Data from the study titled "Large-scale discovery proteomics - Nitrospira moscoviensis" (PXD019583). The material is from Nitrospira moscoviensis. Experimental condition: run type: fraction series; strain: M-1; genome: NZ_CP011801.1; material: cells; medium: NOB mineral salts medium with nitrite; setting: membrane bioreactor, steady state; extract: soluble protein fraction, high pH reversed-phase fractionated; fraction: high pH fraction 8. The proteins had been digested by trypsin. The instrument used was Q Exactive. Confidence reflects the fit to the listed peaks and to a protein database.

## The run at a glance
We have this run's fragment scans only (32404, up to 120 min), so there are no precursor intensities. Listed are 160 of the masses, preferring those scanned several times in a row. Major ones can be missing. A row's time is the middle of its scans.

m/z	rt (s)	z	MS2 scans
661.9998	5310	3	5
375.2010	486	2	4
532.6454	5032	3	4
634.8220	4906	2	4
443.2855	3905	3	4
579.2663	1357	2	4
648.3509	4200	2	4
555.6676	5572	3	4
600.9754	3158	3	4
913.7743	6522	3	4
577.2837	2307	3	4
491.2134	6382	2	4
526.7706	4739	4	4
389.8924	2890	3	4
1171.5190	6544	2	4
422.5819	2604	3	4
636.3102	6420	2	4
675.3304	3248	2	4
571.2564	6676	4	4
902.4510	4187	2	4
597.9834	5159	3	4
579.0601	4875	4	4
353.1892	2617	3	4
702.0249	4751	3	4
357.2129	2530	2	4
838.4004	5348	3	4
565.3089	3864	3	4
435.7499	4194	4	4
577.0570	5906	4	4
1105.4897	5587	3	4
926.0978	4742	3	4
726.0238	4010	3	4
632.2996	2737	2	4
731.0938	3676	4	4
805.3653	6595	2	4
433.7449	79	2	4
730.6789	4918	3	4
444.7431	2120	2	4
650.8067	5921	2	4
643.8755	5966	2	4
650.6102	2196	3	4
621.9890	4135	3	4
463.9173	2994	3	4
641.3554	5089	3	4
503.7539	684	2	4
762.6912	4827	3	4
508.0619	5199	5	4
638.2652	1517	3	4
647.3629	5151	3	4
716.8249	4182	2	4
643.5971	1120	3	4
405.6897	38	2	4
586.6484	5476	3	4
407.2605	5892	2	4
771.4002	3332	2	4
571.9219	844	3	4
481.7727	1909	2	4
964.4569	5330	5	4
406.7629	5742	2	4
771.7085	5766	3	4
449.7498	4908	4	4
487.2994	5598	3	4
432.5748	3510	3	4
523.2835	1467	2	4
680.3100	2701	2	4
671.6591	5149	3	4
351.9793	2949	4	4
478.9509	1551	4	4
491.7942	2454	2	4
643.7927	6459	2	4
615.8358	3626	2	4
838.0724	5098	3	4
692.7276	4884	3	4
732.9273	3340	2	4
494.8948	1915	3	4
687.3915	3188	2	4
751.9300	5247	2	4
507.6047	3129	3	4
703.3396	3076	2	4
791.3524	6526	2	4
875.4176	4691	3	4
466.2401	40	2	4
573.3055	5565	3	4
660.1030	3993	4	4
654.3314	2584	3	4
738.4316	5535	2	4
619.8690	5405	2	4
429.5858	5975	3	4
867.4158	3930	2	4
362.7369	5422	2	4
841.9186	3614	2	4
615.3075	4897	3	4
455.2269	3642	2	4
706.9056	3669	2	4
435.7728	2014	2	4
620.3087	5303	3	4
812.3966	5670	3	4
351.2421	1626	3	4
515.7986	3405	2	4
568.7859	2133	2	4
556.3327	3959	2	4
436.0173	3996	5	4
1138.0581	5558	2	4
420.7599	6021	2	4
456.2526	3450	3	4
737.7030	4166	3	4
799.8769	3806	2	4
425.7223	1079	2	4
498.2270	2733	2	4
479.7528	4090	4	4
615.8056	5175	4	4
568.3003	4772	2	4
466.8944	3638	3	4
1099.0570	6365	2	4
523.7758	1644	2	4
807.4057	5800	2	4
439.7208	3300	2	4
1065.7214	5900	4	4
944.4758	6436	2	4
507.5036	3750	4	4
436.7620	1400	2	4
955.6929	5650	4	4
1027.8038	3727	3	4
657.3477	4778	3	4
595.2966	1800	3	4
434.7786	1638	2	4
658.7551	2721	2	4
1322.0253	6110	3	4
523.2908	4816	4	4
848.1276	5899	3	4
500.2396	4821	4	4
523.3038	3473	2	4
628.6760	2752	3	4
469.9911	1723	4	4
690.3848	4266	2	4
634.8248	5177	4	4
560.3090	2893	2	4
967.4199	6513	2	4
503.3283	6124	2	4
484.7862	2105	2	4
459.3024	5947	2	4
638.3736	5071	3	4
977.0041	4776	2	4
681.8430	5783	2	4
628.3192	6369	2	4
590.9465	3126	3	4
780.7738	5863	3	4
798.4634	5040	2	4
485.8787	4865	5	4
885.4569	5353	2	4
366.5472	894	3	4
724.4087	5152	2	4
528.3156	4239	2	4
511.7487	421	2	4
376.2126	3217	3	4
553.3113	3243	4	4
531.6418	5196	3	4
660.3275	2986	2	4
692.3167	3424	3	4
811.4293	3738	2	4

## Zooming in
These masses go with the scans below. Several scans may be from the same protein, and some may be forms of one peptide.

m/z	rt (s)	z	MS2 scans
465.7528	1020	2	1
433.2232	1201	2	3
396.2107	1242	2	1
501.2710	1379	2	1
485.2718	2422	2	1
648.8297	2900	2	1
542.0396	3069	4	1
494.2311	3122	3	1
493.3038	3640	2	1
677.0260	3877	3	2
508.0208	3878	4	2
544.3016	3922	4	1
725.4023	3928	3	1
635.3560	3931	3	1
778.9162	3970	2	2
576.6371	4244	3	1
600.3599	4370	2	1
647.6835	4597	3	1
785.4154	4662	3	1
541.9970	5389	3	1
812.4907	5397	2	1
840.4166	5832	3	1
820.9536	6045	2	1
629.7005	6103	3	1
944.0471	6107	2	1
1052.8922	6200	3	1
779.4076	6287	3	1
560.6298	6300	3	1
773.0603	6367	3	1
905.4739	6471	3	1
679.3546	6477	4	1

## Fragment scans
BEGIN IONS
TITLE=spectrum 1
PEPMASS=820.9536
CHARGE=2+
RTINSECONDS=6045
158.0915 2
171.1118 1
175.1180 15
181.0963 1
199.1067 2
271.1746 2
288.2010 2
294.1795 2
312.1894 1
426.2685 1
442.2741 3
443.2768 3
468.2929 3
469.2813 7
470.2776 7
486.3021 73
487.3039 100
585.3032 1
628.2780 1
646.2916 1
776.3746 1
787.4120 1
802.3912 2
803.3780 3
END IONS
Peaks accounted for: y(8) at 787.4120 | b(2) at 171.1118
Candidate: LGSLEQILGMLPGGQK
How sure: 0.60
Other possibilities: none close
From: Signal recognition particle protein (ffh, A0A0K2GG99), if the peptide is right

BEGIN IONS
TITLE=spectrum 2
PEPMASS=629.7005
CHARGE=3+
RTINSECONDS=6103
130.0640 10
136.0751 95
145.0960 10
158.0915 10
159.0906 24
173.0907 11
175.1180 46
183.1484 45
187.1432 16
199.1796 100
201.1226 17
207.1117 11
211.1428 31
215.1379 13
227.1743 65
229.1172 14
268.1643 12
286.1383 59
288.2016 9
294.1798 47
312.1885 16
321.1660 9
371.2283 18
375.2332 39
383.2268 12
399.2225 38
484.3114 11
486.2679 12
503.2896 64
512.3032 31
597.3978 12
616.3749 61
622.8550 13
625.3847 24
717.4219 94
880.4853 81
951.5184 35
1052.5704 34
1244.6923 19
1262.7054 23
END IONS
Peaks accounted for: y(1) at 175.1180 | y(2) at 288.2016 | y(3) at 375.2332 | y(4) at 503.2896 | y(5) at 616.3749 | y(6) at 717.4219 | y(7) at 880.4853 | y(8) at 951.5184 | y(9) at 1052.5704 | y(11) at 1262.7054 | b(2) at 227.1743 | b(5) at 512.3032 | b(6) at 625.3847 | y(1)-NH3 at 158.0915 | y(4)-NH3 at 486.2679 | y(11)-H2O at 1244.6923 | y(11)-H2O²⁺ at 622.8550 | a(2) at 199.1796 | a(5) at 484.3114 | a(6) at 597.3978 | int. TA-CO at 145.0960 | int. TA at 173.0907 | int. LP-CO at 183.1484 | int. LT-CO at 187.1432 | int. SL at 201.1226 | int. LP at 211.1428 | int. LT at 215.1379 | int. LD at 229.1172 | int. GLP at 268.1643 | int. LDG at 286.1383 | int. PLT-H2O at 294.1798 | int. PLT at 312.1885 | int. PLTA at 383.2268 | int. LLDG at 399.2225 | imm. Y at 136.0751
Candidate: ILLDGLPLTAYTLQSLR
How sure: 0.99
Other possibilities: none close
From: Lipid A export ATP-binding/permease protein MsbA (msbA, A0A0K2GGG4)

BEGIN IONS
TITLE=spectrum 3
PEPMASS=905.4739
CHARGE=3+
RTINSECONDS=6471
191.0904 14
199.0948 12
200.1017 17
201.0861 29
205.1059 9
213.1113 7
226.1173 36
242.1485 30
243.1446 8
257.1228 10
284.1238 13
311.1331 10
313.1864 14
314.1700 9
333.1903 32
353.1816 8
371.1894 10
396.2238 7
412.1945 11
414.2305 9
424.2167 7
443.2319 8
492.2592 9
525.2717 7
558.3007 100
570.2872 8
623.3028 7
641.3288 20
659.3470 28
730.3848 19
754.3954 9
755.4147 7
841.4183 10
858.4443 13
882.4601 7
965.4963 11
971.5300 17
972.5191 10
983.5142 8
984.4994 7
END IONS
Peaks accounted for: y(2) at 333.1903 | y(4) at 558.3007 | y(5) at 659.3470 | y(6) at 730.3848 | y(7) at 858.4443 | y(8) at 971.5300 | b(2) at 201.0861 | b(3) at 314.1700 | b(5) at 570.2872 | b(6) at 641.3288 | b(8) at 882.4601 | b(9) at 983.5142 | y(7)-NH3 at 841.4183 | b(4)-H2O at 424.2167 | b(9)-H2O at 965.4963 | int. QA at 200.1017 | int. PQ at 226.1173 | int. LQ at 242.1485 | int. QQ at 257.1228 | int. QAL at 313.1864 | int. ELQ-H2O at 353.1816 | int. ELQ at 371.1894 | int. PQW at 412.1945 | int. ALQT at 414.2305
Candidate: AELQQALQTLAGAAETFLQATPQWK
How sure: 0.99
Other possibilities: none close
From: Uncharacterized protein (NITMOv2_2214, A0A0K2GCE6)

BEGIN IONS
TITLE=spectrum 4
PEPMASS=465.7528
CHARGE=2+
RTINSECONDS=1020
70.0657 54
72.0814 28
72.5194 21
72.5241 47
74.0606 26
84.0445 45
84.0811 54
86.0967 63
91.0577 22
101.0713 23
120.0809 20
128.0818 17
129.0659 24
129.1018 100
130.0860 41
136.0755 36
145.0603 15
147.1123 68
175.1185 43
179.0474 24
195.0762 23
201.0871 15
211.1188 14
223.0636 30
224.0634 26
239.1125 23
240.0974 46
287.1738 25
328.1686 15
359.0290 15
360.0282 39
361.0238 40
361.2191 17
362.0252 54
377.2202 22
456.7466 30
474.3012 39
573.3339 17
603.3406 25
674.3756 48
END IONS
Peaks accounted for: y(1) at 175.1185 | y(3) at 361.2191 | y(4) at 474.3012 | y(5) at 603.3406 | y(6) at 674.3756 | b(2)-H2O at 239.1125 | b(2)-NH3 at 240.0974 | a(1) at 101.0713 | parent-H2O²⁺ at 456.7466 | imm. V at 72.0814 | imm. E-H2O at 84.0445 | imm. L/I at 86.0967
Candidate: QQAELSVR
How sure: 0.99
Other possibilities: none close
From: Putative Cytochrome c biogenesis protein, ResB-like (NITMOv2_0705, A0A0K2G842)

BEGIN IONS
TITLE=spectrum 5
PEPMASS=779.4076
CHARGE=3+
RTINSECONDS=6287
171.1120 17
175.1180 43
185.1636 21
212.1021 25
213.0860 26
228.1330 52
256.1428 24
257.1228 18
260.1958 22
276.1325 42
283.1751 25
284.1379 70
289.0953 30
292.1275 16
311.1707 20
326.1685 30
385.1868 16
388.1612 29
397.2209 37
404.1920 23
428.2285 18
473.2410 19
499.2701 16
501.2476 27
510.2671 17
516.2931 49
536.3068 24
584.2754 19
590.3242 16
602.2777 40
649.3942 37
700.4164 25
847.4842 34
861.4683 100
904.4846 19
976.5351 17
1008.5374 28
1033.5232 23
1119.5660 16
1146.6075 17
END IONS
Peaks accounted for: y(2) at 260.1958 | y(4) at 536.3068 | y(5) at 649.3942 | y(7) at 861.4683 | y(8) at 1008.5374 | b(3) at 228.1330 | y(9)-NH3 at 1119.5660 | b(6)-H2O at 510.2671 | int. PDL at 326.1685 | int. TPW at 385.1868 | int. PWI at 397.2209 | int. FQQ at 404.1920 | int. FPDL at 473.2410 | int. QQFP at 501.2476 | int. PDLFE at 602.2777
Candidate: GAVQATPWIFQQFPDLFEIK as its M+1 isotope
How sure: 0.90
Other possibilities: none close
From: Putative Cytochrome c biogenesis protein, ResB-like (NITMOv2_0705, A0A0K2G842)

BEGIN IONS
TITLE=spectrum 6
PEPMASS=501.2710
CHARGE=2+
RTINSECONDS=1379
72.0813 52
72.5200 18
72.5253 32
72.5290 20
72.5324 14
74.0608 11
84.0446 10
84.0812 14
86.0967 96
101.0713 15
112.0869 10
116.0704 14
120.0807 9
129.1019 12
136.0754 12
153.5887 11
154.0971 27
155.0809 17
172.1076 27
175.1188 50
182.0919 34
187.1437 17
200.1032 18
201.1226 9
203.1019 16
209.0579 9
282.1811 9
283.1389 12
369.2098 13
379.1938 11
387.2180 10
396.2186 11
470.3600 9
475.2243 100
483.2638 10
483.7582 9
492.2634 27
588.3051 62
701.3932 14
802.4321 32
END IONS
Peaks accounted for: y(1) at 175.1188 | y(4) at 475.2243 | y(5) at 588.3051 | y(6) at 701.3932 | y(7) at 802.4321 | b(2) at 200.1032 | b(2)-H2O at 182.0919 | b(3)-H2O at 283.1389 | b(4)-H2O at 396.2186 | a(1) at 101.0713 | a(2) at 172.1076 | parent-H2O²⁺ at 492.2634 | imm. T at 74.0608 | imm. Q-NH3 at 84.0446 | imm. L/I at 86.0967 | imm. R-NH3 at 112.0869
Candidate: QATLLGQDR
How sure: 0.99
Other possibilities: none close
From: histidine kinase (cztS, A0A0K2G7R8)

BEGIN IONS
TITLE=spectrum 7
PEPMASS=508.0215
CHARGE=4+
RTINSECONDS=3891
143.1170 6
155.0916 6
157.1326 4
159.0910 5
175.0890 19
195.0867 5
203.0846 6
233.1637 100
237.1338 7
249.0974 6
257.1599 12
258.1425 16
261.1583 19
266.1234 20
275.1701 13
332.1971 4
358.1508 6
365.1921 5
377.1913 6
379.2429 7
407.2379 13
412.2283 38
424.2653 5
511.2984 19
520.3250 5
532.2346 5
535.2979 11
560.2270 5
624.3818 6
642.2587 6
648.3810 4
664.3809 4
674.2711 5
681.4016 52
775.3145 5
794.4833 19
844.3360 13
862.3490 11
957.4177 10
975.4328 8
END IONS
Peaks accounted for: y(2) at 275.1701 | y(3) at 412.2283 | y(4) at 511.2984 | y(5) at 624.3818 | y(6) at 681.4016 | y(7) at 794.4833 | b(2) at 261.1583 | b(3) at 332.1971 | y(2)-H2O at 257.1599 | y(2)-NH3 at 258.1425 | y(6)-NH3 at 664.3809 | a(2) at 233.1637 | int. AM-CO at 175.0890 | int. GH at 195.0867 | int. AM at 203.0846 | int. VH at 237.1338 | int. HQ at 266.1234 | int. YGH at 358.1508 | int. VHQ at 365.1921 | int. GLVH at 407.2379
Candidate: FIAMYGHNTSLLGLVHQK
How sure: 0.90
Other possibilities: none close
From: Uncharacterized protein (NITMOv2_3779, A0A0K2GGT6)

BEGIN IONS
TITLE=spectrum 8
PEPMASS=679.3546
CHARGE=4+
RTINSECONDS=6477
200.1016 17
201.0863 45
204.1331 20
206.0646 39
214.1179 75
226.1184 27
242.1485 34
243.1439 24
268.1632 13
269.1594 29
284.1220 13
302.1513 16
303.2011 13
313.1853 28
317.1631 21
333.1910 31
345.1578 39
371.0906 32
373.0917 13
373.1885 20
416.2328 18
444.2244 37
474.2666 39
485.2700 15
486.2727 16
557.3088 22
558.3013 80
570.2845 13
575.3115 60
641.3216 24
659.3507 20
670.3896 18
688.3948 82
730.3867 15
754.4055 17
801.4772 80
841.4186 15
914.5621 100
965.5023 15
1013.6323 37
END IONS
Same neutral mass as scan 3, at another charge and at about the same time. The peaks in common include scan 3's b(2), b(5), b(6), y(2), y(4), y(5) and y(6).
Peaks accounted for: y(2) at 333.1910 | y(4) at 558.3013 | y(5) at 659.3507 | y(6) at 730.3867 | y(8)²⁺ at 486.2727 | b(2) at 201.0863 | b(5) at 570.2845 | b(6) at 641.3216 | b(7) at 754.4055 | y(3)-NH3 at 444.2244 | y(7)-NH3 at 841.4186 | b(9)-H2O at 965.5023 | int. AGA at 200.1016 | int. LAG at 242.1485 | int. QAL at 313.1853
Candidate: AELQQALQTLAGAAETFLQATPQWK
How sure: 0.90
Other possibilities: none close
From: Uncharacterized protein (NITMOv2_2214, A0A0K2GCE6)
Another precursor seems to contribute: AAAMVLIITGNVGK (2+), giving y(2) at 204.1331 | b(3) at 214.1179 | y(3) at 303.2011 | b(4) at 345.1578 | y(5) at 474.2666 | b(6) at 557.3088 | y(6) at 575.3115 | b(7) at 670.3896 | y(7) at 688.3948 | y(8) at 801.4772 | y(9) at 914.5621 | y(10) at 1013.6323

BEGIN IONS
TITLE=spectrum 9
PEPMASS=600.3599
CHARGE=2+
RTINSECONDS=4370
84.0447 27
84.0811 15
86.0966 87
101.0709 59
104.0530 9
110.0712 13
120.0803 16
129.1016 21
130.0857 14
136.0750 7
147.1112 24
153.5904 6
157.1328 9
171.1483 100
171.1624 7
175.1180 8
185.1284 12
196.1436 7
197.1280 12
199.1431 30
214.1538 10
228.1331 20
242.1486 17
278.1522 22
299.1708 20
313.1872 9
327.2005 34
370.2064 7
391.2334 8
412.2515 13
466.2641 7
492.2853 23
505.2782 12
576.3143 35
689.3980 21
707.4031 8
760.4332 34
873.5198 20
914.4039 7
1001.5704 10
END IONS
Peaks accounted for: y(1) at 147.1112 | y(2) at 278.1522 | y(3) at 391.2334 | y(4) at 505.2782 | y(5) at 576.3143 | y(6) at 689.3980 | y(7) at 760.4332 | y(8) at 873.5198 | y(9) at 1001.5704 | b(2) at 199.1431 | b(3) at 327.2005 | y(1)-H2O at 129.1016 | y(1)-NH3 at 130.0857 | a(2) at 171.1483 | int. LA-CO at 157.1328 | int. LA at 185.1284 | int. QL-CO at 214.1538 | int. VQ at 228.1331 | int. QL at 242.1486 | int. LAN at 299.1708 | int. QLA at 313.1872 | int. ALAN at 370.2064 | int. VQLA at 412.2515 | imm. Q-NH3 at 84.0447 | imm. K-NH3 at 84.0811 | imm. L/I at 86.0966 | imm. Q at 101.0709 | imm. M at 104.0530
Candidate: VVQLALANLMK
How sure: 0.99
Other possibilities: none close
From: Lipid A export ATP-binding/permease protein MsbA (msbA, A0A0K2GGG4)

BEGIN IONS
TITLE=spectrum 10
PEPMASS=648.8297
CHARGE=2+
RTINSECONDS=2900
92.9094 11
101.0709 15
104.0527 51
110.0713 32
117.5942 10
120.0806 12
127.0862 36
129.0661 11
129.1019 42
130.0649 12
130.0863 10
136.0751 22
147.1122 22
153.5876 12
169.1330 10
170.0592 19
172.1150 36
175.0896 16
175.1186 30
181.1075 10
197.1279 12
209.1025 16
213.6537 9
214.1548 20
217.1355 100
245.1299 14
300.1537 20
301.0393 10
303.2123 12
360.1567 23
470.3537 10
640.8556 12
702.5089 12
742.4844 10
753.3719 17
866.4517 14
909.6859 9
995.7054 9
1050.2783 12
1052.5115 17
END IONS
Peaks accounted for: y(1) at 147.1122 | y(6) at 753.3719 | y(7) at 866.4517 | y(9) at 1052.5115 | b(2) at 245.1299 | b(3) at 360.1567 | y(1)-H2O at 129.1019 | y(1)-NH3 at 130.0863 | a(2) at 217.1355 | int. LDA at 300.1537 | imm. M at 104.0527 | imm. F at 120.0806
Candidate: MLDALSDKFEK
How sure: 0.98
Other possibilities: none close
From: Signal recognition particle protein (ffh, A0A0K2GG99)

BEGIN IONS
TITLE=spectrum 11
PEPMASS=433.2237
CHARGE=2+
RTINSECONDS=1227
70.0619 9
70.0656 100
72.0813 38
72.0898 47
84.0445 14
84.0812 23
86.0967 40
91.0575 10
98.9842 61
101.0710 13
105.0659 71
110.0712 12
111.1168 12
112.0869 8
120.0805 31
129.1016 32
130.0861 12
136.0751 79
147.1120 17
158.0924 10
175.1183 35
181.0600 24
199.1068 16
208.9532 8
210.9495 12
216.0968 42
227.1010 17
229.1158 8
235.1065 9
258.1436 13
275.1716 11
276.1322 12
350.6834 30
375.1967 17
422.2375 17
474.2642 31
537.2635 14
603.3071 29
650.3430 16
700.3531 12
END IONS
Peaks accounted for: y(1) at 147.1120 | y(2) at 275.1716 | y(3) at 422.2375 | y(4) at 537.2635 | y(5) at 650.3430 | b(2) at 216.0968 | y(1)-H2O at 129.1016 | y(1)-NH3 at 130.0861 | y(2)-NH3 at 258.1436 | imm. Q-NH3 at 84.0445 | imm. K-NH3 at 84.0812 | imm. L/I at 86.0967 | imm. Q at 101.0710 | imm. F at 120.0805
Candidate: SQIDFQK
How sure: 0.99
Other possibilities: none close
From: Putative Cytochrome c biogenesis protein, ResB-like (NITMOv2_0705, A0A0K2G842)

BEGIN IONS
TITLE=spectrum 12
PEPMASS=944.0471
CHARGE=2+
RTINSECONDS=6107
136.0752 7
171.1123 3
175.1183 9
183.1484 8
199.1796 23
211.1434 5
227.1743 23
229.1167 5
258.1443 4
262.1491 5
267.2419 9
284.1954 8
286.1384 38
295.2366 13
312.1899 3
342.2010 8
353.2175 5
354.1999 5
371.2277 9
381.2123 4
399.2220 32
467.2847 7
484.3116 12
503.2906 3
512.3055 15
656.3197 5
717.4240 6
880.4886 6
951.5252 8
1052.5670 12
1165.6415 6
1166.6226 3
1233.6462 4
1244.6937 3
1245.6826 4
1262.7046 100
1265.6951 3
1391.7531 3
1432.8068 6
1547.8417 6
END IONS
The same neutral mass as scan 2, in a different charge state and at about the same time. Shared peaks include scan 2's b(5), y(1), y(4), y(6), y(7), y(8), y(9) and y(11).
Peaks accounted for: y(1) at 175.1183 | y(4) at 503.2906 | y(6) at 717.4240 | y(7) at 880.4886 | y(8) at 951.5252 | y(9) at 1052.5670 | y(10) at 1165.6415 | y(11) at 1262.7046 | y(13) at 1432.8068 | y(14) at 1547.8417 | b(2) at 227.1743 | b(5) at 512.3055 | y(11)-H2O at 1244.6937 | y(11)-NH3 at 1245.6826 | a(2) at 199.1796 | a(5) at 484.3116 | int. GL at 171.1123 | int. LP-CO at 183.1484 | int. LP at 211.1434 | int. LD at 229.1167 | int. LDG at 286.1384 | int. PLT at 312.1899 | int. LLD at 342.2010 | int. LLDG at 399.2220 | imm. Y at 136.0752
Candidate: ILLDGLPLTAYTLQSLR
How sure: 0.99
Other possibilities: none close
From: Lipid A export ATP-binding/permease protein MsbA (msbA, A0A0K2GGG4)

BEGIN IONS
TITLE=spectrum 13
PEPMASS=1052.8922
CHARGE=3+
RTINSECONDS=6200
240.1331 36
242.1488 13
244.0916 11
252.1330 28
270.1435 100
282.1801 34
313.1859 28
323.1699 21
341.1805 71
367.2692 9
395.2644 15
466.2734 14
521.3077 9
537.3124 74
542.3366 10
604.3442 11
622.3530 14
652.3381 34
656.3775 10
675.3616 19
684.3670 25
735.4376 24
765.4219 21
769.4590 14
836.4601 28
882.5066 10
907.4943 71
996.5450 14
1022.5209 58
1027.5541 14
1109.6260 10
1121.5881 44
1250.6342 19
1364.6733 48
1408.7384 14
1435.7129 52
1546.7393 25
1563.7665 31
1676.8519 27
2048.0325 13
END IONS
Peaks accounted for: y(3) at 466.2734 | y(4) at 537.3124 | y(5) at 652.3381 | y(6) at 765.4219 | y(7) at 836.4601 | y(8) at 907.4943 | y(9) at 1022.5209 | y(10) at 1121.5881 | y(11) at 1250.6342 | y(12) at 1364.6733 | y(13) at 1435.7129 | y(14) at 1563.7665 | y(15) at 1676.8519 | y(19) at 2048.0325 | y(26)²⁺ at 1408.7384 | b(3) at 270.1435 | b(4) at 341.1805 | b(7) at 622.3530 | b(8) at 735.4376 | b(9) at 882.5066 | b(10) at 996.5450 | b(11) at 1109.6260 | y(14)-NH3 at 1546.7393 | b(3)-H2O at 252.1330 | b(4)-H2O at 323.1699 | b(7)-H2O at 604.3442 | a(3) at 242.1488 | a(4) at 313.1859 | int. PAA at 240.1331 | int. NE at 244.0916 | int. APL at 282.1801 | int. PLAL at 395.2644 | int. PAAPLA at 521.3077 | int. PLALFN at 656.3775
Candidate: TPAAPLALFNLGNSLLQANEVDAAIDAYKR
How sure: 0.99
Other possibilities: none close
From: Uncharacterized protein (NITMOv2_3779, A0A0K2GGT6)

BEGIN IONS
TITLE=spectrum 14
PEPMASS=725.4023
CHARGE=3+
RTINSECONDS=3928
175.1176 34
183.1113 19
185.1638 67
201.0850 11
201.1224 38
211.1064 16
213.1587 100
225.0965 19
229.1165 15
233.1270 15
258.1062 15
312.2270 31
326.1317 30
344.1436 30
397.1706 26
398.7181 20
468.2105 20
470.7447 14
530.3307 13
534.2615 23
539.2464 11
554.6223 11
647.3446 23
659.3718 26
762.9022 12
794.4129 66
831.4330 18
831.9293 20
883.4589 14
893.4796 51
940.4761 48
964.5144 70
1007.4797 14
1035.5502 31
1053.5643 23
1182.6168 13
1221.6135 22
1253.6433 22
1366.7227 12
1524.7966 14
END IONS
Peaks accounted for: y(1) at 175.1176 | y(4) at 530.3307 | y(5) at 659.3718 | y(6)²⁺ at 398.7181 | y(7) at 883.4589 | y(8) at 940.4761 | y(8)²⁺ at 470.7447 | y(9) at 1053.5643 | y(10) at 1182.6168 | y(11) at 1253.6433 | y(12) at 1366.7227 | y(14) at 1524.7966 | y(14)²⁺ at 762.9022 | y(15)²⁺ at 831.4330 | b(2) at 213.1587 | b(3) at 312.2270 | y(9)-H2O at 1035.5502 | a(2) at 185.1638 | int. LS-H2O at 183.1113 | int. AE at 201.0850 | int. LS at 201.1224 | int. SH at 225.0965 | y(15)²⁺ iso1 at 831.9293
Candidate: IVVLSHGTIAEIGSHEELLR as its M+1 isotope
How sure: 0.99
Other possibilities: none close
From: Lipid A export ATP-binding/permease protein MsbA (msbA, A0A0K2GGG4)

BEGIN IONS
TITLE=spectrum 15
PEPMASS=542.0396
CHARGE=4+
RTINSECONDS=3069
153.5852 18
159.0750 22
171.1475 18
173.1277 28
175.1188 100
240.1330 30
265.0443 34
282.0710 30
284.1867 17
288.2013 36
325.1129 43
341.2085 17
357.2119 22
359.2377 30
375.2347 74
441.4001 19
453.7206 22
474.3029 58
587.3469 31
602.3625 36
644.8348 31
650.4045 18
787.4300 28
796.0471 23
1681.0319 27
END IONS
Peaks accounted for: y(1) at 175.1188 | y(2) at 288.2013 | y(3) at 375.2347 | y(4) at 474.3029 | y(5) at 602.3625 | b(2) at 159.0750 | b(4) at 357.2119 | b(13)²⁺ at 644.8348 | b(3)-H2O at 240.1330
Candidate: GTVVLAGHSHTVEFQQVSLR
How sure: 0.90
Other possibilities: none close
From: Lipid A export ATP-binding/permease protein MsbA (msbA, A0A0K2GGG4)

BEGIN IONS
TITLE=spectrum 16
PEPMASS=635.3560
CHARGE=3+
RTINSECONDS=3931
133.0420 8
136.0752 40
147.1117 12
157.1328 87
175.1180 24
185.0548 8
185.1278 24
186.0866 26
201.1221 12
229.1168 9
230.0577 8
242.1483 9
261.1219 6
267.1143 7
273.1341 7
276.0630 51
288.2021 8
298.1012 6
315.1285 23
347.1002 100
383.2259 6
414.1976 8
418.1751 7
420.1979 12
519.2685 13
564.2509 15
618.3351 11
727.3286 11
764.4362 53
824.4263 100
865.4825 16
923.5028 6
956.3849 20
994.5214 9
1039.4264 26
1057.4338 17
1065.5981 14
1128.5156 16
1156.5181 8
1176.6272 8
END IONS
Peaks accounted for: y(1) at 147.1117 | y(7) at 764.4362 | y(8) at 865.4825 | y(10) at 1065.5981 | b(2) at 185.1278 | b(3) at 242.1483 | y(11)-NH3 at 1176.6272 | a(2) at 157.1328 | int. GQE at 315.1285 | int. GQEV at 414.1976 | int. PGHQ at 420.1979 | int. PGHQVV at 618.3351
Candidate: AIGQEVLQSLTPGHQVVK
How sure: 0.90
Other possibilities: none close
From: Signal recognition particle protein (ffh, A0A0K2GG99)

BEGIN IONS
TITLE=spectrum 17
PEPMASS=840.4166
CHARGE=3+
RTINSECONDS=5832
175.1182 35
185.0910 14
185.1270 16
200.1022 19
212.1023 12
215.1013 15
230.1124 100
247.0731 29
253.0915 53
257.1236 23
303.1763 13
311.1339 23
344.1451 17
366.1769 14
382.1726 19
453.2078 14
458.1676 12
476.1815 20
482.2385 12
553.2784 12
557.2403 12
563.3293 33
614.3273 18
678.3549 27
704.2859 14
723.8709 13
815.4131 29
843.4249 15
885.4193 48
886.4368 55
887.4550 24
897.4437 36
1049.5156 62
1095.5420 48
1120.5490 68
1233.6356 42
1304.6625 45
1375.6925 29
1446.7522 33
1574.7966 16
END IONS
Peaks accounted for: y(1) at 175.1182 | y(2) at 303.1763 | y(4) at 563.3293 | y(5) at 678.3549 | y(6) at 815.4131 | y(7) at 886.4368 | y(8) at 1049.5156 | y(9) at 1120.5490 | y(10) at 1233.6356 | y(11) at 1304.6625 | y(12) at 1375.6925 | y(13) at 1446.7522 | y(13)²⁺ at 723.8709 | y(14) at 1574.7966 | b(3) at 230.1124 | b(5) at 476.1815 | b(7) at 704.2859 | y(15)-NH3²⁺ at 843.4249 | b(3)-H2O at 212.1023 | b(5)-H2O at 458.1676 | b(6)-H2O at 557.2403 | int. AL at 185.1270 | int. QA at 200.1022 | int. DV at 215.1013 | int. MD at 247.0731 | int. HD at 253.0915 | int. QQ at 257.1236 | int. DVE at 344.1451
Candidate: TGAMDVEIQQAAALAYAHDFIQR
How sure: 0.99
Other possibilities: none close
From: Lipid A export ATP-binding/permease protein MsbA (msbA, A0A0K2GGG4)

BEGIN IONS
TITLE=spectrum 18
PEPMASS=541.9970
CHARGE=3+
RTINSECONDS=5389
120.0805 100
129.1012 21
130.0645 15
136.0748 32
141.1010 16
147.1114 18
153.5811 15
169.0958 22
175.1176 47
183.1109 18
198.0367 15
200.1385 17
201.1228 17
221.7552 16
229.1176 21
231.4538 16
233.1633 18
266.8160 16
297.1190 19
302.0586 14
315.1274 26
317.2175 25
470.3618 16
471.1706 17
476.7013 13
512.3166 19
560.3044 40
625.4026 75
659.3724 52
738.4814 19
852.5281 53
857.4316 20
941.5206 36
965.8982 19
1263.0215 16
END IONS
Peaks accounted for: y(1) at 147.1114 | y(3) at 317.2175 | y(5) at 560.3044 | y(6) at 659.3724 | b(4) at 512.3166 | b(5) at 625.4026 | b(6) at 738.4814 | b(7) at 852.5281 | y(1)-H2O at 129.1012 | int. ENA-H2O at 297.1190 | int. ENA at 315.1274
Candidate: LRELLLNLVENAVK
How sure: 0.99
Other possibilities: none close
From: histidine kinase (cztS, A0A0K2G7R8)

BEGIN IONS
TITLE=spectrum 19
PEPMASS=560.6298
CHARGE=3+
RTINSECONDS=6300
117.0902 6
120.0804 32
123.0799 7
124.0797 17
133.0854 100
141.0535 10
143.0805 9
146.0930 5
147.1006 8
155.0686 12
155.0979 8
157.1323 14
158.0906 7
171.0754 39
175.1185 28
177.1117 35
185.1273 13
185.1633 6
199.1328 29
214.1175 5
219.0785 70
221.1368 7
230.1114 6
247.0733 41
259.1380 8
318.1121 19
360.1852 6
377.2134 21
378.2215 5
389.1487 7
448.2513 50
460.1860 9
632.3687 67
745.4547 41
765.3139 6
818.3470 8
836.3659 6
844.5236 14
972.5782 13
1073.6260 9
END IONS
Peaks accounted for: y(1) at 175.1185 | y(3) at 377.2134 | y(4) at 448.2513 | y(6) at 632.3687 | y(7) at 745.4547 | y(8) at 844.5236 | y(10) at 972.5782 | y(11) at 1073.6260 | b(2) at 247.0733 | b(3) at 318.1121 | b(4) at 389.1487 | b(5) at 460.1860 | b(8) at 765.3139 | b(9) at 836.3659 | y(1)-NH3 at 158.0906 | y(2)-NH3 at 259.1380 | y(3)-NH3 at 360.1852 | b(9)-H2O at 818.3470 | a(2) at 219.0785 | int. AA at 143.0805 | int. LA-CO at 157.1323 | int. LA at 185.1273 | int. AAA at 214.1175 | int. TGA at 230.1114 | imm. F at 120.0804
Candidate: DMAAAFTGAVLALATTR
How sure: 0.99
Other possibilities: none close
From: DUF2238 domain-containing protein (NITMOv2_3910, A0A0K2GH81)

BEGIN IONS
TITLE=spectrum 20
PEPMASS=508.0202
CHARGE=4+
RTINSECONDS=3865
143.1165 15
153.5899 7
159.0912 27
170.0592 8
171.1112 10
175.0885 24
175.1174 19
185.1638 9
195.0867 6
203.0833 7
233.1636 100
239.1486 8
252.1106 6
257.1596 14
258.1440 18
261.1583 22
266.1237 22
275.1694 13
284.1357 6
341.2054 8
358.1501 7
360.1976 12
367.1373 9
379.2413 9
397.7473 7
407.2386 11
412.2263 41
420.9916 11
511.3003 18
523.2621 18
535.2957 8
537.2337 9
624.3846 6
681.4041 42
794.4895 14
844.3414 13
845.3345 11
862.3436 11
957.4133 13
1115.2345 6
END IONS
Same precursor as scan 7 and at about the same time. Shared peaks include that scan's b(2), y(2), y(3), y(4), y(5), y(6) and y(7).
Peaks accounted for: y(2) at 275.1694 | y(3) at 412.2263 | y(4) at 511.3003 | y(5) at 624.3846 | y(6) at 681.4041 | y(6)²⁺ at 341.2054 | y(7) at 794.4895 | y(7)²⁺ at 397.7473 | b(2) at 261.1583 | y(2)-H2O at 257.1596 | y(2)-NH3 at 258.1440 | a(2) at 233.1636 | int. LG-CO at 143.1165 | int. LG at 171.1112 | int. AM-CO at 175.0885 | int. GH at 195.0867 | int. AM at 203.0833 | int. HN at 252.1106 | int. HQ at 266.1237 | int. YGH at 358.1501 | int. GLVH at 407.2386
Candidate: FIAMYGHNTSLLGLVHQK
How sure: 0.90
Other possibilities: none close
From: Uncharacterized protein (NITMOv2_3779, A0A0K2GGT6)

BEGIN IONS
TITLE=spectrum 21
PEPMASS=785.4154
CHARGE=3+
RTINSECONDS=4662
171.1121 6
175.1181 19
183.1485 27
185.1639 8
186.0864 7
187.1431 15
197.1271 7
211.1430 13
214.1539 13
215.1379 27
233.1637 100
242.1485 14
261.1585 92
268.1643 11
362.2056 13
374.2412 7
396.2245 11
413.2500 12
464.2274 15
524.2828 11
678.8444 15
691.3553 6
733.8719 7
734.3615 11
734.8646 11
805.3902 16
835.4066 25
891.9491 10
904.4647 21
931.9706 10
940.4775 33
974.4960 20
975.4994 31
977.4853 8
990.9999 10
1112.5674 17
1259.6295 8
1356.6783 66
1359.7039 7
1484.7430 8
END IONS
Peaks accounted for: y(1) at 175.1181 | y(4) at 464.2274 | y(6) at 691.3553 | y(7) at 805.3902 | y(8) at 904.4647 | y(9) at 975.4994 | y(10) at 1112.5674 | y(11) at 1259.6295 | y(12) at 1356.6783 | y(12)²⁺ at 678.8444 | y(13) at 1484.7430 | y(15)²⁺ at 835.4066 | y(16)²⁺ at 891.9491 | y(17)²⁺ at 940.4775 | y(18)²⁺ at 990.9999 | b(2) at 261.1585 | b(3) at 374.2412 | y(13)-H2O²⁺ at 733.8719 | y(13)-NH3²⁺ at 734.3615 | y(17)-NH3²⁺ at 931.9706 | a(2) at 233.1637 | int. LG at 171.1121 | int. PL-CO at 183.1485 | int. GQ at 186.0864 | int. IT-CO at 187.1431 | int. IT-H2O at 197.1271 | int. PL at 211.1430 | int. IT at 215.1379 | int. PLG at 268.1643 | int. FIT at 362.2056 | int. PLGQ at 396.2245 | int. PLGQQ at 524.2828 | y(13)-NH3²⁺ iso1 at 734.8646
Candidate: LFITPLGQQPFHAVNQVGTMR
How sure: 0.99
Other possibilities: none close
From: Uncharacterized protein (NITMOv2_1129, A0A0K2G9E6)

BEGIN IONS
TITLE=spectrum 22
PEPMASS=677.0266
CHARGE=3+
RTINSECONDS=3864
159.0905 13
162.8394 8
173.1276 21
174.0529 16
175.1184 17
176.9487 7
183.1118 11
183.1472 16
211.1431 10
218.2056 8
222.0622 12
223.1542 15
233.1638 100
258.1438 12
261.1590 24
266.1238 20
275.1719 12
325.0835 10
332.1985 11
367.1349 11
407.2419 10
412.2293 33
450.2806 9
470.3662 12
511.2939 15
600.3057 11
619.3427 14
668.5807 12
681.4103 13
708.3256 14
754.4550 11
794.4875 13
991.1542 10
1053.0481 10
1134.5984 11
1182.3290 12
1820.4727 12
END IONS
Same neutral mass as scan 7, at another charge and at about the same time. Recurring here: scan 7's b(2), b(3), y(2), y(3), y(4), y(6) and y(7).
Peaks accounted for: y(2) at 275.1719 | y(3) at 412.2293 | y(4) at 511.2939 | y(6) at 681.4103 | y(7) at 794.4875 | b(2) at 261.1590 | b(3) at 332.1985 | y(2)-NH3 at 258.1438 | a(2) at 233.1638 | int. HQ at 266.1238 | int. GLVH at 407.2419
Candidate: FIAMYGHNTSLLGLVHQK
How sure: 0.90
Other possibilities: none close
From: Uncharacterized protein (NITMOv2_3779, A0A0K2GGT6)

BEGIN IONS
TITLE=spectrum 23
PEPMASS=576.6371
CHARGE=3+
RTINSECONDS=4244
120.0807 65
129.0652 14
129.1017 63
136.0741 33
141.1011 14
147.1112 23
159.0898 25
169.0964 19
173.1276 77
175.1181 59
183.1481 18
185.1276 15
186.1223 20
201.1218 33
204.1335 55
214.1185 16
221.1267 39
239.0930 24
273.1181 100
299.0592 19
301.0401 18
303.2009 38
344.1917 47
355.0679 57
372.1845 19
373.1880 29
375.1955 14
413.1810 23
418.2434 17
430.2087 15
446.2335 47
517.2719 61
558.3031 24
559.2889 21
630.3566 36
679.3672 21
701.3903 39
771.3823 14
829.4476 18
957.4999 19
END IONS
Peaks accounted for: y(1) at 175.1181 | y(3) at 375.1955 | y(4) at 446.2335 | y(5) at 517.2719 | y(6) at 630.3566 | y(7) at 701.3903 | y(8) at 829.4476 | y(9) at 957.4999 | b(2) at 201.1218 | a(2) at 173.1276 | int. AAA at 214.1185
Candidate: LSGANNTIQQALAAAER
How sure: 0.99
Other possibilities: none close
From: Lipid A export ATP-binding/permease protein MsbA (msbA, A0A0K2GGG4)

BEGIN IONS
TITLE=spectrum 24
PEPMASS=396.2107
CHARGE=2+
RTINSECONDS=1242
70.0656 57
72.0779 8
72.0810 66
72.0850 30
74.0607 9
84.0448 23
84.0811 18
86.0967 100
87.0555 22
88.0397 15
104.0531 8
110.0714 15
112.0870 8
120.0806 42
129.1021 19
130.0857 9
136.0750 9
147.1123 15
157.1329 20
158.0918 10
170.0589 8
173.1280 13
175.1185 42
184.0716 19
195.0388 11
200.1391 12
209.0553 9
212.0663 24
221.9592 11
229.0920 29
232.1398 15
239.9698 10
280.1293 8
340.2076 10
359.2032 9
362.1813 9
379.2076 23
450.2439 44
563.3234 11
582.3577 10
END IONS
Peaks accounted for: y(1) at 175.1185 | y(2) at 232.1398 | y(3) at 379.2076 | y(4) at 450.2439 | y(5) at 563.3234 | b(2) at 229.0920 | y(1)-NH3 at 158.0918 | y(3)-NH3 at 362.1813 | b(2)-NH3 at 212.0663 | a(1) at 87.0555 | imm. L/I at 86.0967 | imm. R-NH3 at 112.0870 | imm. F at 120.0806
Candidate: NNIAFGR
How sure: 0.99
Other possibilities: none close
From: Lipid A export ATP-binding/permease protein MsbA (msbA, A0A0K2GGG4)

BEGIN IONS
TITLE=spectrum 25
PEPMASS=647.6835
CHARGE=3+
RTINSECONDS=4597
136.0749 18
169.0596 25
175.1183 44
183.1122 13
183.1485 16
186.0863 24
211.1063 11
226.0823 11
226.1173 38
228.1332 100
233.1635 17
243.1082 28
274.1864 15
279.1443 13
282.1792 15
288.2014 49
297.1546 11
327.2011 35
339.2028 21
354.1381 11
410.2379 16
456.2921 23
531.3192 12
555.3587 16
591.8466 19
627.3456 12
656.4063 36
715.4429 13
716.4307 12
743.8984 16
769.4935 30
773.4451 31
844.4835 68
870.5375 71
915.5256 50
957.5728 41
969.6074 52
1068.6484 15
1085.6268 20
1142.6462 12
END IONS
Peaks accounted for: y(1) at 175.1183 | y(2) at 274.1864 | y(4) at 531.3192 | y(6) at 715.4429 | y(7) at 844.4835 | y(8) at 915.5256 | y(10) at 1142.6462 | y(13)²⁺ at 743.8984 | b(2) at 186.0863 | b(3) at 243.1082 | y(11)-NH3²⁺ at 627.3456 | b(2)-NH3 at 169.0596 | b(3)-NH3 at 226.0823
Candidate: GQGVLSEQNIAEALKEVR
How sure: 0.99
Other possibilities: none close
From: Signal recognition particle protein (ffh, A0A0K2GG99)
Another precursor seems to contribute: IPQIAGIVTDLR (2+), giving y(2) at 288.2014 | b(3) at 339.2028 | y(6) at 716.4307 | y(7) at 773.4451 | y(9) at 957.5728 | y(10) at 1085.6268

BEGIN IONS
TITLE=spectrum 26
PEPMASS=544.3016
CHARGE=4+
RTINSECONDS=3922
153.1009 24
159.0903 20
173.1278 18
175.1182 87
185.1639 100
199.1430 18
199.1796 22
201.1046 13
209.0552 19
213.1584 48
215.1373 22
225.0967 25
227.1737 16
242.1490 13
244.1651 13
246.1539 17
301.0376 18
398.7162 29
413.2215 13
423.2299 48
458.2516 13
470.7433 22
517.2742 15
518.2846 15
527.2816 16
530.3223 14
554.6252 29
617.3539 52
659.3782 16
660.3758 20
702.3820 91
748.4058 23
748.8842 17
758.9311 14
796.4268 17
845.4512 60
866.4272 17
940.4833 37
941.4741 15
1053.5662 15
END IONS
Peaks accounted for: y(1) at 175.1182 | y(4) at 530.3223 | y(5) at 659.3782 | y(6) at 796.4268 | y(6)²⁺ at 398.7162 | y(8) at 940.4833 | y(8)²⁺ at 470.7433 | y(9) at 1053.5662 | y(9)²⁺ at 527.2816 | y(15)³⁺ at 554.6252 | b(2) at 213.1584 | b(12)²⁺ at 617.3539 | y(7)-NH3 at 866.4272 | y(9)-H2O²⁺ at 518.2846 | a(2) at 185.1639 | int. VV at 199.1430 | int. LL-CO at 199.1796 | int. TI at 215.1373 | int. SH at 225.0967 | int. LL at 227.1737 | y(5) iso1 at 660.3758
Candidate: IVVLSHGTIAEIGSHEELLR as its M+1 isotope
How sure: 0.90
Other possibilities: none close
From: Lipid A export ATP-binding/permease protein MsbA (msbA, A0A0K2GGG4)

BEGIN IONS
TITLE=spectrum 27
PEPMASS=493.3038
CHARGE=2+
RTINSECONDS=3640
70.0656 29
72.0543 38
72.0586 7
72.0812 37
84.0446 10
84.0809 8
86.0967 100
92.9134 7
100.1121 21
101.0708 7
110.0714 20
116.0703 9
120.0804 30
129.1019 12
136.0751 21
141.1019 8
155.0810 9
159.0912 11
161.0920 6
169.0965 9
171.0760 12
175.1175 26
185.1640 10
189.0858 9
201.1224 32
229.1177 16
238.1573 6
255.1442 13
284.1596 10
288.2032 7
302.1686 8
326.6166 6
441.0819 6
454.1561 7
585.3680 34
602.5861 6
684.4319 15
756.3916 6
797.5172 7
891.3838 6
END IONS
Peaks accounted for: y(1) at 175.1175 | y(5) at 585.3680 | y(6) at 684.4319 | y(7) at 797.5172 | b(2) at 189.0858 | b(3) at 302.1686 | y(2)-NH3 at 255.1442 | b(2)-H2O at 171.0760 | b(3)-H2O at 284.1596 | a(2) at 161.0920 | int. SL at 201.1224 | imm. P at 70.0656 | imm. V at 72.0812 | imm. L/I at 86.0967
Candidate: STLVSLLPR
How sure: 0.99
Other possibilities: none close
From: Lipid A export ATP-binding/permease protein MsbA (msbA, A0A0K2GGG4)

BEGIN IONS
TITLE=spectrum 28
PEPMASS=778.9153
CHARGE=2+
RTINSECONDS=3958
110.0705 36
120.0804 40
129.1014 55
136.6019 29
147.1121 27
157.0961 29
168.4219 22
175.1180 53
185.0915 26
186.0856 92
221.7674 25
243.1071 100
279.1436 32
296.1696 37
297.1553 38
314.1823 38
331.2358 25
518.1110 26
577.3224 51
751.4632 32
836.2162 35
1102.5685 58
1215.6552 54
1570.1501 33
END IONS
Compared with scan 25, this peptide measures about 384.21 Da lighter. The peaks in common include that scan's b(2) and b(3). Shifted by that mass: that scan's y(4) to 147.1121 (y(1) here), y(6) to 331.2358 (y(3) here).
Peaks accounted for: y(1) at 147.1121 | y(3) at 331.2358 | y(10) at 1102.5685 | y(11) at 1215.6552 | b(2) at 186.0856 | b(3) at 243.1071 | y(1)-H2O at 129.1014
Candidate: GQGVLSEQNIAEALK
How sure: 0.90
Other possibilities: none close
From: Signal recognition particle protein (ffh, A0A0K2GG99)

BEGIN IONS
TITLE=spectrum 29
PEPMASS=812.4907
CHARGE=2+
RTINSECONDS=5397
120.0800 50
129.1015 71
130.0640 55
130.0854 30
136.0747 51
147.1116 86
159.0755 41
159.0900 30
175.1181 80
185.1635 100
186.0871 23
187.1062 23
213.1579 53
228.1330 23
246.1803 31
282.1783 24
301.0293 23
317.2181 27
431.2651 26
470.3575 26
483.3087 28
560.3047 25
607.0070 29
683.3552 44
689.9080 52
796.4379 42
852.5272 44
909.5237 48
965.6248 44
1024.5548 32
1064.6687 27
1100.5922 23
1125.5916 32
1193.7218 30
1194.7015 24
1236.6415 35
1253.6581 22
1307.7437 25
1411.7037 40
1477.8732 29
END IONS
Same neutral mass as scan 18, at another charge and at about the same time. Recurring here: scan 18's b(7), y(1), y(3) and y(5).
Peaks accounted for: y(1) at 147.1116 | y(2) at 246.1803 | y(3) at 317.2181 | y(4) at 431.2651 | y(5) at 560.3047 | b(7) at 852.5272 | b(8) at 965.6248 | b(8)²⁺ at 483.3087 | b(9) at 1064.6687 | b(10) at 1193.7218 | b(11) at 1307.7437 | b(12)²⁺ at 689.9080 | b(13) at 1477.8732 | y(1)-H2O at 129.1015 | y(1)-NH3 at 130.0854
Candidate: LRELLLNLVENAVK
How sure: 0.99
Other possibilities: none close
From: histidine kinase (cztS, A0A0K2G7R8)
Another precursor seems to contribute: LVSAQTDLLTMIYR (2+), giving y(1) at 175.1181 | b(2) at 213.1579 | y(5) at 683.3552 | y(6) at 796.4379 | y(7) at 909.5237 | y(9) at 1125.5916 | y(10) at 1253.6581

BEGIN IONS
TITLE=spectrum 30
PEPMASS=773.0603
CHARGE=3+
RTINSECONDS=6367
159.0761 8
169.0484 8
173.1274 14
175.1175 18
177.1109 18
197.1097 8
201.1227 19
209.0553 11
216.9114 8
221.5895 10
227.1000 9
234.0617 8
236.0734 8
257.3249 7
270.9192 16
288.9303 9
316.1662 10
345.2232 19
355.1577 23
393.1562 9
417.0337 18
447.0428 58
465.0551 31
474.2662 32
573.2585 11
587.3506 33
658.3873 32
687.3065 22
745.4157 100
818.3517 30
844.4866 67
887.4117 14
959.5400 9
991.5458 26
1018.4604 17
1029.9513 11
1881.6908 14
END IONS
Peaks accounted for: none made
Candidate: none found

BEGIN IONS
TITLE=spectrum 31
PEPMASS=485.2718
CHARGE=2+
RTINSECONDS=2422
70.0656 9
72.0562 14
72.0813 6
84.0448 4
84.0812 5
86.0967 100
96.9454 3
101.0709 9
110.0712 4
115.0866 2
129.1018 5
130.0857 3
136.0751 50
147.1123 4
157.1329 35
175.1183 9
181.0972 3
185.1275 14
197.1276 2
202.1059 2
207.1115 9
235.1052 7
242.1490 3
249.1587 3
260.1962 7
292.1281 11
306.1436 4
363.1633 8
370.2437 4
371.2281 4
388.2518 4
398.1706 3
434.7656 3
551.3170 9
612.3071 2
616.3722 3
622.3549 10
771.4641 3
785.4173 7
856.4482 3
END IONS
Peaks accounted for: y(1) at 147.1123 | y(2) at 260.1962 | y(3) at 388.2518 | y(4) at 551.3170 | y(5) at 622.3549 | y(6) at 785.4173 | y(7) at 856.4482 | b(2) at 185.1275 | y(1)-H2O at 129.1018 | y(1)-NH3 at 130.0857 | y(3)-H2O at 370.2437 | y(3)-NH3 at 371.2281 | a(2) at 157.1329 | int. AY-CO at 207.1115 | int. AY at 235.1052 | int. QL at 242.1490 | int. YQ at 292.1281 | int. AYA at 306.1436 | int. AYQ at 363.1633 | int. YAY at 398.1706 | imm. Q-NH3 at 84.0448 | imm. K-NH3 at 84.0812 | imm. L/I at 86.0967 | imm. Q at 101.0709 | imm. Y at 136.0751
Candidate: LAYAYQLK
How sure: 0.99
Other possibilities: none close
From: Uncharacterized protein (NITMOv2_3779, A0A0K2GGT6)

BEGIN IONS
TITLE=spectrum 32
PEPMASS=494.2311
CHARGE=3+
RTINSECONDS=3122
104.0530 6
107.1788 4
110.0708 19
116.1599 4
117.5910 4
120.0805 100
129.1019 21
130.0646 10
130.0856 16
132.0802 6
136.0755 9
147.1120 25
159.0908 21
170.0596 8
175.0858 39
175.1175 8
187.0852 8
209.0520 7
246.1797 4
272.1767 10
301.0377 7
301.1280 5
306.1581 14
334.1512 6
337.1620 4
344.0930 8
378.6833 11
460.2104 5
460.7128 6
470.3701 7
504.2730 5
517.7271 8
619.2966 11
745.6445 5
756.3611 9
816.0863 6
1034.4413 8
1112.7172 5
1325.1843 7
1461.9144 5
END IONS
Peaks accounted for: y(1) at 147.1120 | y(2) at 246.1797 | y(5) at 504.2730 | y(6) at 619.2966 | y(7) at 756.3611 | y(7)²⁺ at 378.6833 | y(8)²⁺ at 460.2104 | y(9) at 1034.4413 | y(9)²⁺ at 517.7271 | b(2) at 334.1512 | y(1)-H2O at 129.1019 | y(1)-NH3 at 130.0856 | a(2) at 306.1581 | int. YH at 301.1280 | imm. H at 110.0708 | imm. F at 120.0805 | imm. Y at 136.0755 | imm. W at 159.0908
Candidate: FWIDYHDNGSVK
How sure: 0.98
Other possibilities: none close
From: Putative Cytochrome c biogenesis protein, ResB-like (NITMOv2_0705, A0A0K2G842)

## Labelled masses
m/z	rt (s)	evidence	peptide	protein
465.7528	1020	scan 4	QQAELSVR	Putative Cytochrome c biogenesis protein, ResB-like (A0A0K2G842)
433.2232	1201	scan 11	SQIDFQK	Putative Cytochrome c biogenesis protein, ResB-like (A0A0K2G842)
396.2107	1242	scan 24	NNIAFGR	msbA
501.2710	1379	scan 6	QATLLGQDR	cztS
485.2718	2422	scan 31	LAYAYQLK	Uncharacterized protein (A0A0K2GGT6)
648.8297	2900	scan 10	MLDALSDKFEK	ffh
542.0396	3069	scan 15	GTVVLAGHSHTVEFQQVSLR	msbA
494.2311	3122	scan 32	FWIDYHDNGSVK	Putative Cytochrome c biogenesis protein, ResB-like (A0A0K2G842)
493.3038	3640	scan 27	STLVSLLPR	msbA
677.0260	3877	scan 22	FIAMYGHNTSLLGLVHQK	Uncharacterized protein (A0A0K2GGT6)
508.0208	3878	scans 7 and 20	FIAMYGHNTSLLGLVHQK	Uncharacterized protein (A0A0K2GGT6)
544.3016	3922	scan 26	IVVLSHGTIAEIGSHEELLR as its M+1 isotope	msbA
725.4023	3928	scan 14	IVVLSHGTIAEIGSHEELLR as its M+1 isotope	msbA
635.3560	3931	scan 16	AIGQEVLQSLTPGHQVVK	ffh
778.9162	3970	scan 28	GQGVLSEQNIAEALK	ffh
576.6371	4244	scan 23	LSGANNTIQQALAAAER	msbA
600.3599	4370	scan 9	VVQLALANLMK	msbA
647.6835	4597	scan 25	GQGVLSEQNIAEALKEVR	ffh
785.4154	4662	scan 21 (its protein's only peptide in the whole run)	LFITPLGQQPFHAVNQVGTMR	Uncharacterized protein (A0A0K2G9E6) (rests on one peptide)
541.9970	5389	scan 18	LRELLLNLVENAVK	cztS
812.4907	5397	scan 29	LRELLLNLVENAVK	cztS
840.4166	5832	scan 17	TGAMDVEIQQAAALAYAHDFIQR	msbA
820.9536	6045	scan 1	LGSLEQILGMLPGGQK (uncertain)	ffh, if the peptide is right
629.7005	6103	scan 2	ILLDGLPLTAYTLQSLR	msbA
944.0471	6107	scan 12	ILLDGLPLTAYTLQSLR	msbA
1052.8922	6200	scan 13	TPAAPLALFNLGNSLLQANEVDAAIDAYKR	Uncharacterized protein (A0A0K2GGT6)
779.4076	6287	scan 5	GAVQATPWIFQQFPDLFEIK as its M+1 isotope	Putative Cytochrome c biogenesis protein, ResB-like (A0A0K2G842)
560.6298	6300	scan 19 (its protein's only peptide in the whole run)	DMAAAFTGAVLALATTR	DUF2238 domain-containing protein (A0A0K2GH81) (rests on one peptide)
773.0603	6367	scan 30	unknown	-
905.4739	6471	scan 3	AELQQALQTLAGAAETFLQATPQWK	Uncharacterized protein (A0A0K2GCE6)
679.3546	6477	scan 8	AELQQALQTLAGAAETFLQATPQWK	Uncharacterized protein (A0A0K2GCE6)

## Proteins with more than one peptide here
- Scans 2, 9, 12, 14, 15, 17, 23, 24, 26 and 27: 8 peptides of Lipid A export ATP-binding/permease protein MsbA (msbA, A0A0K2GGG4). These scans cover residues 295-311, 327-346, 379-387, 396-412, 431-460, 513-523 and 543-562 of its 581 residues.
- Scans 4, 5, 11 and 32: 4 peptides of Putative Cytochrome c biogenesis protein, ResB-like (NITMOv2_0705, A0A0K2G842). These scans cover residues 135-142, 234-245, 364-383 and 458-464 of its 478 residues.
- Scans 6, 18 and 29: 2 peptides of histidine kinase (cztS, A0A0K2G7R8). These scans cover residues 328-336 and 357-370 of its 467 residues.
- Scans 7, 13, 20, 22 and 31: 3 peptides of Uncharacterized protein (NITMOv2_3779, A0A0K2GGT6). These scans cover residues 108-163 of its 256 residues.
- Scans 10, 16, 25 and 28: 4 peptides of Signal recognition particle protein (ffh, A0A0K2GG99). These scans cover residues 1-11, 18-35 and 59-76 of its 448 residues. Scan 1 may belong here too.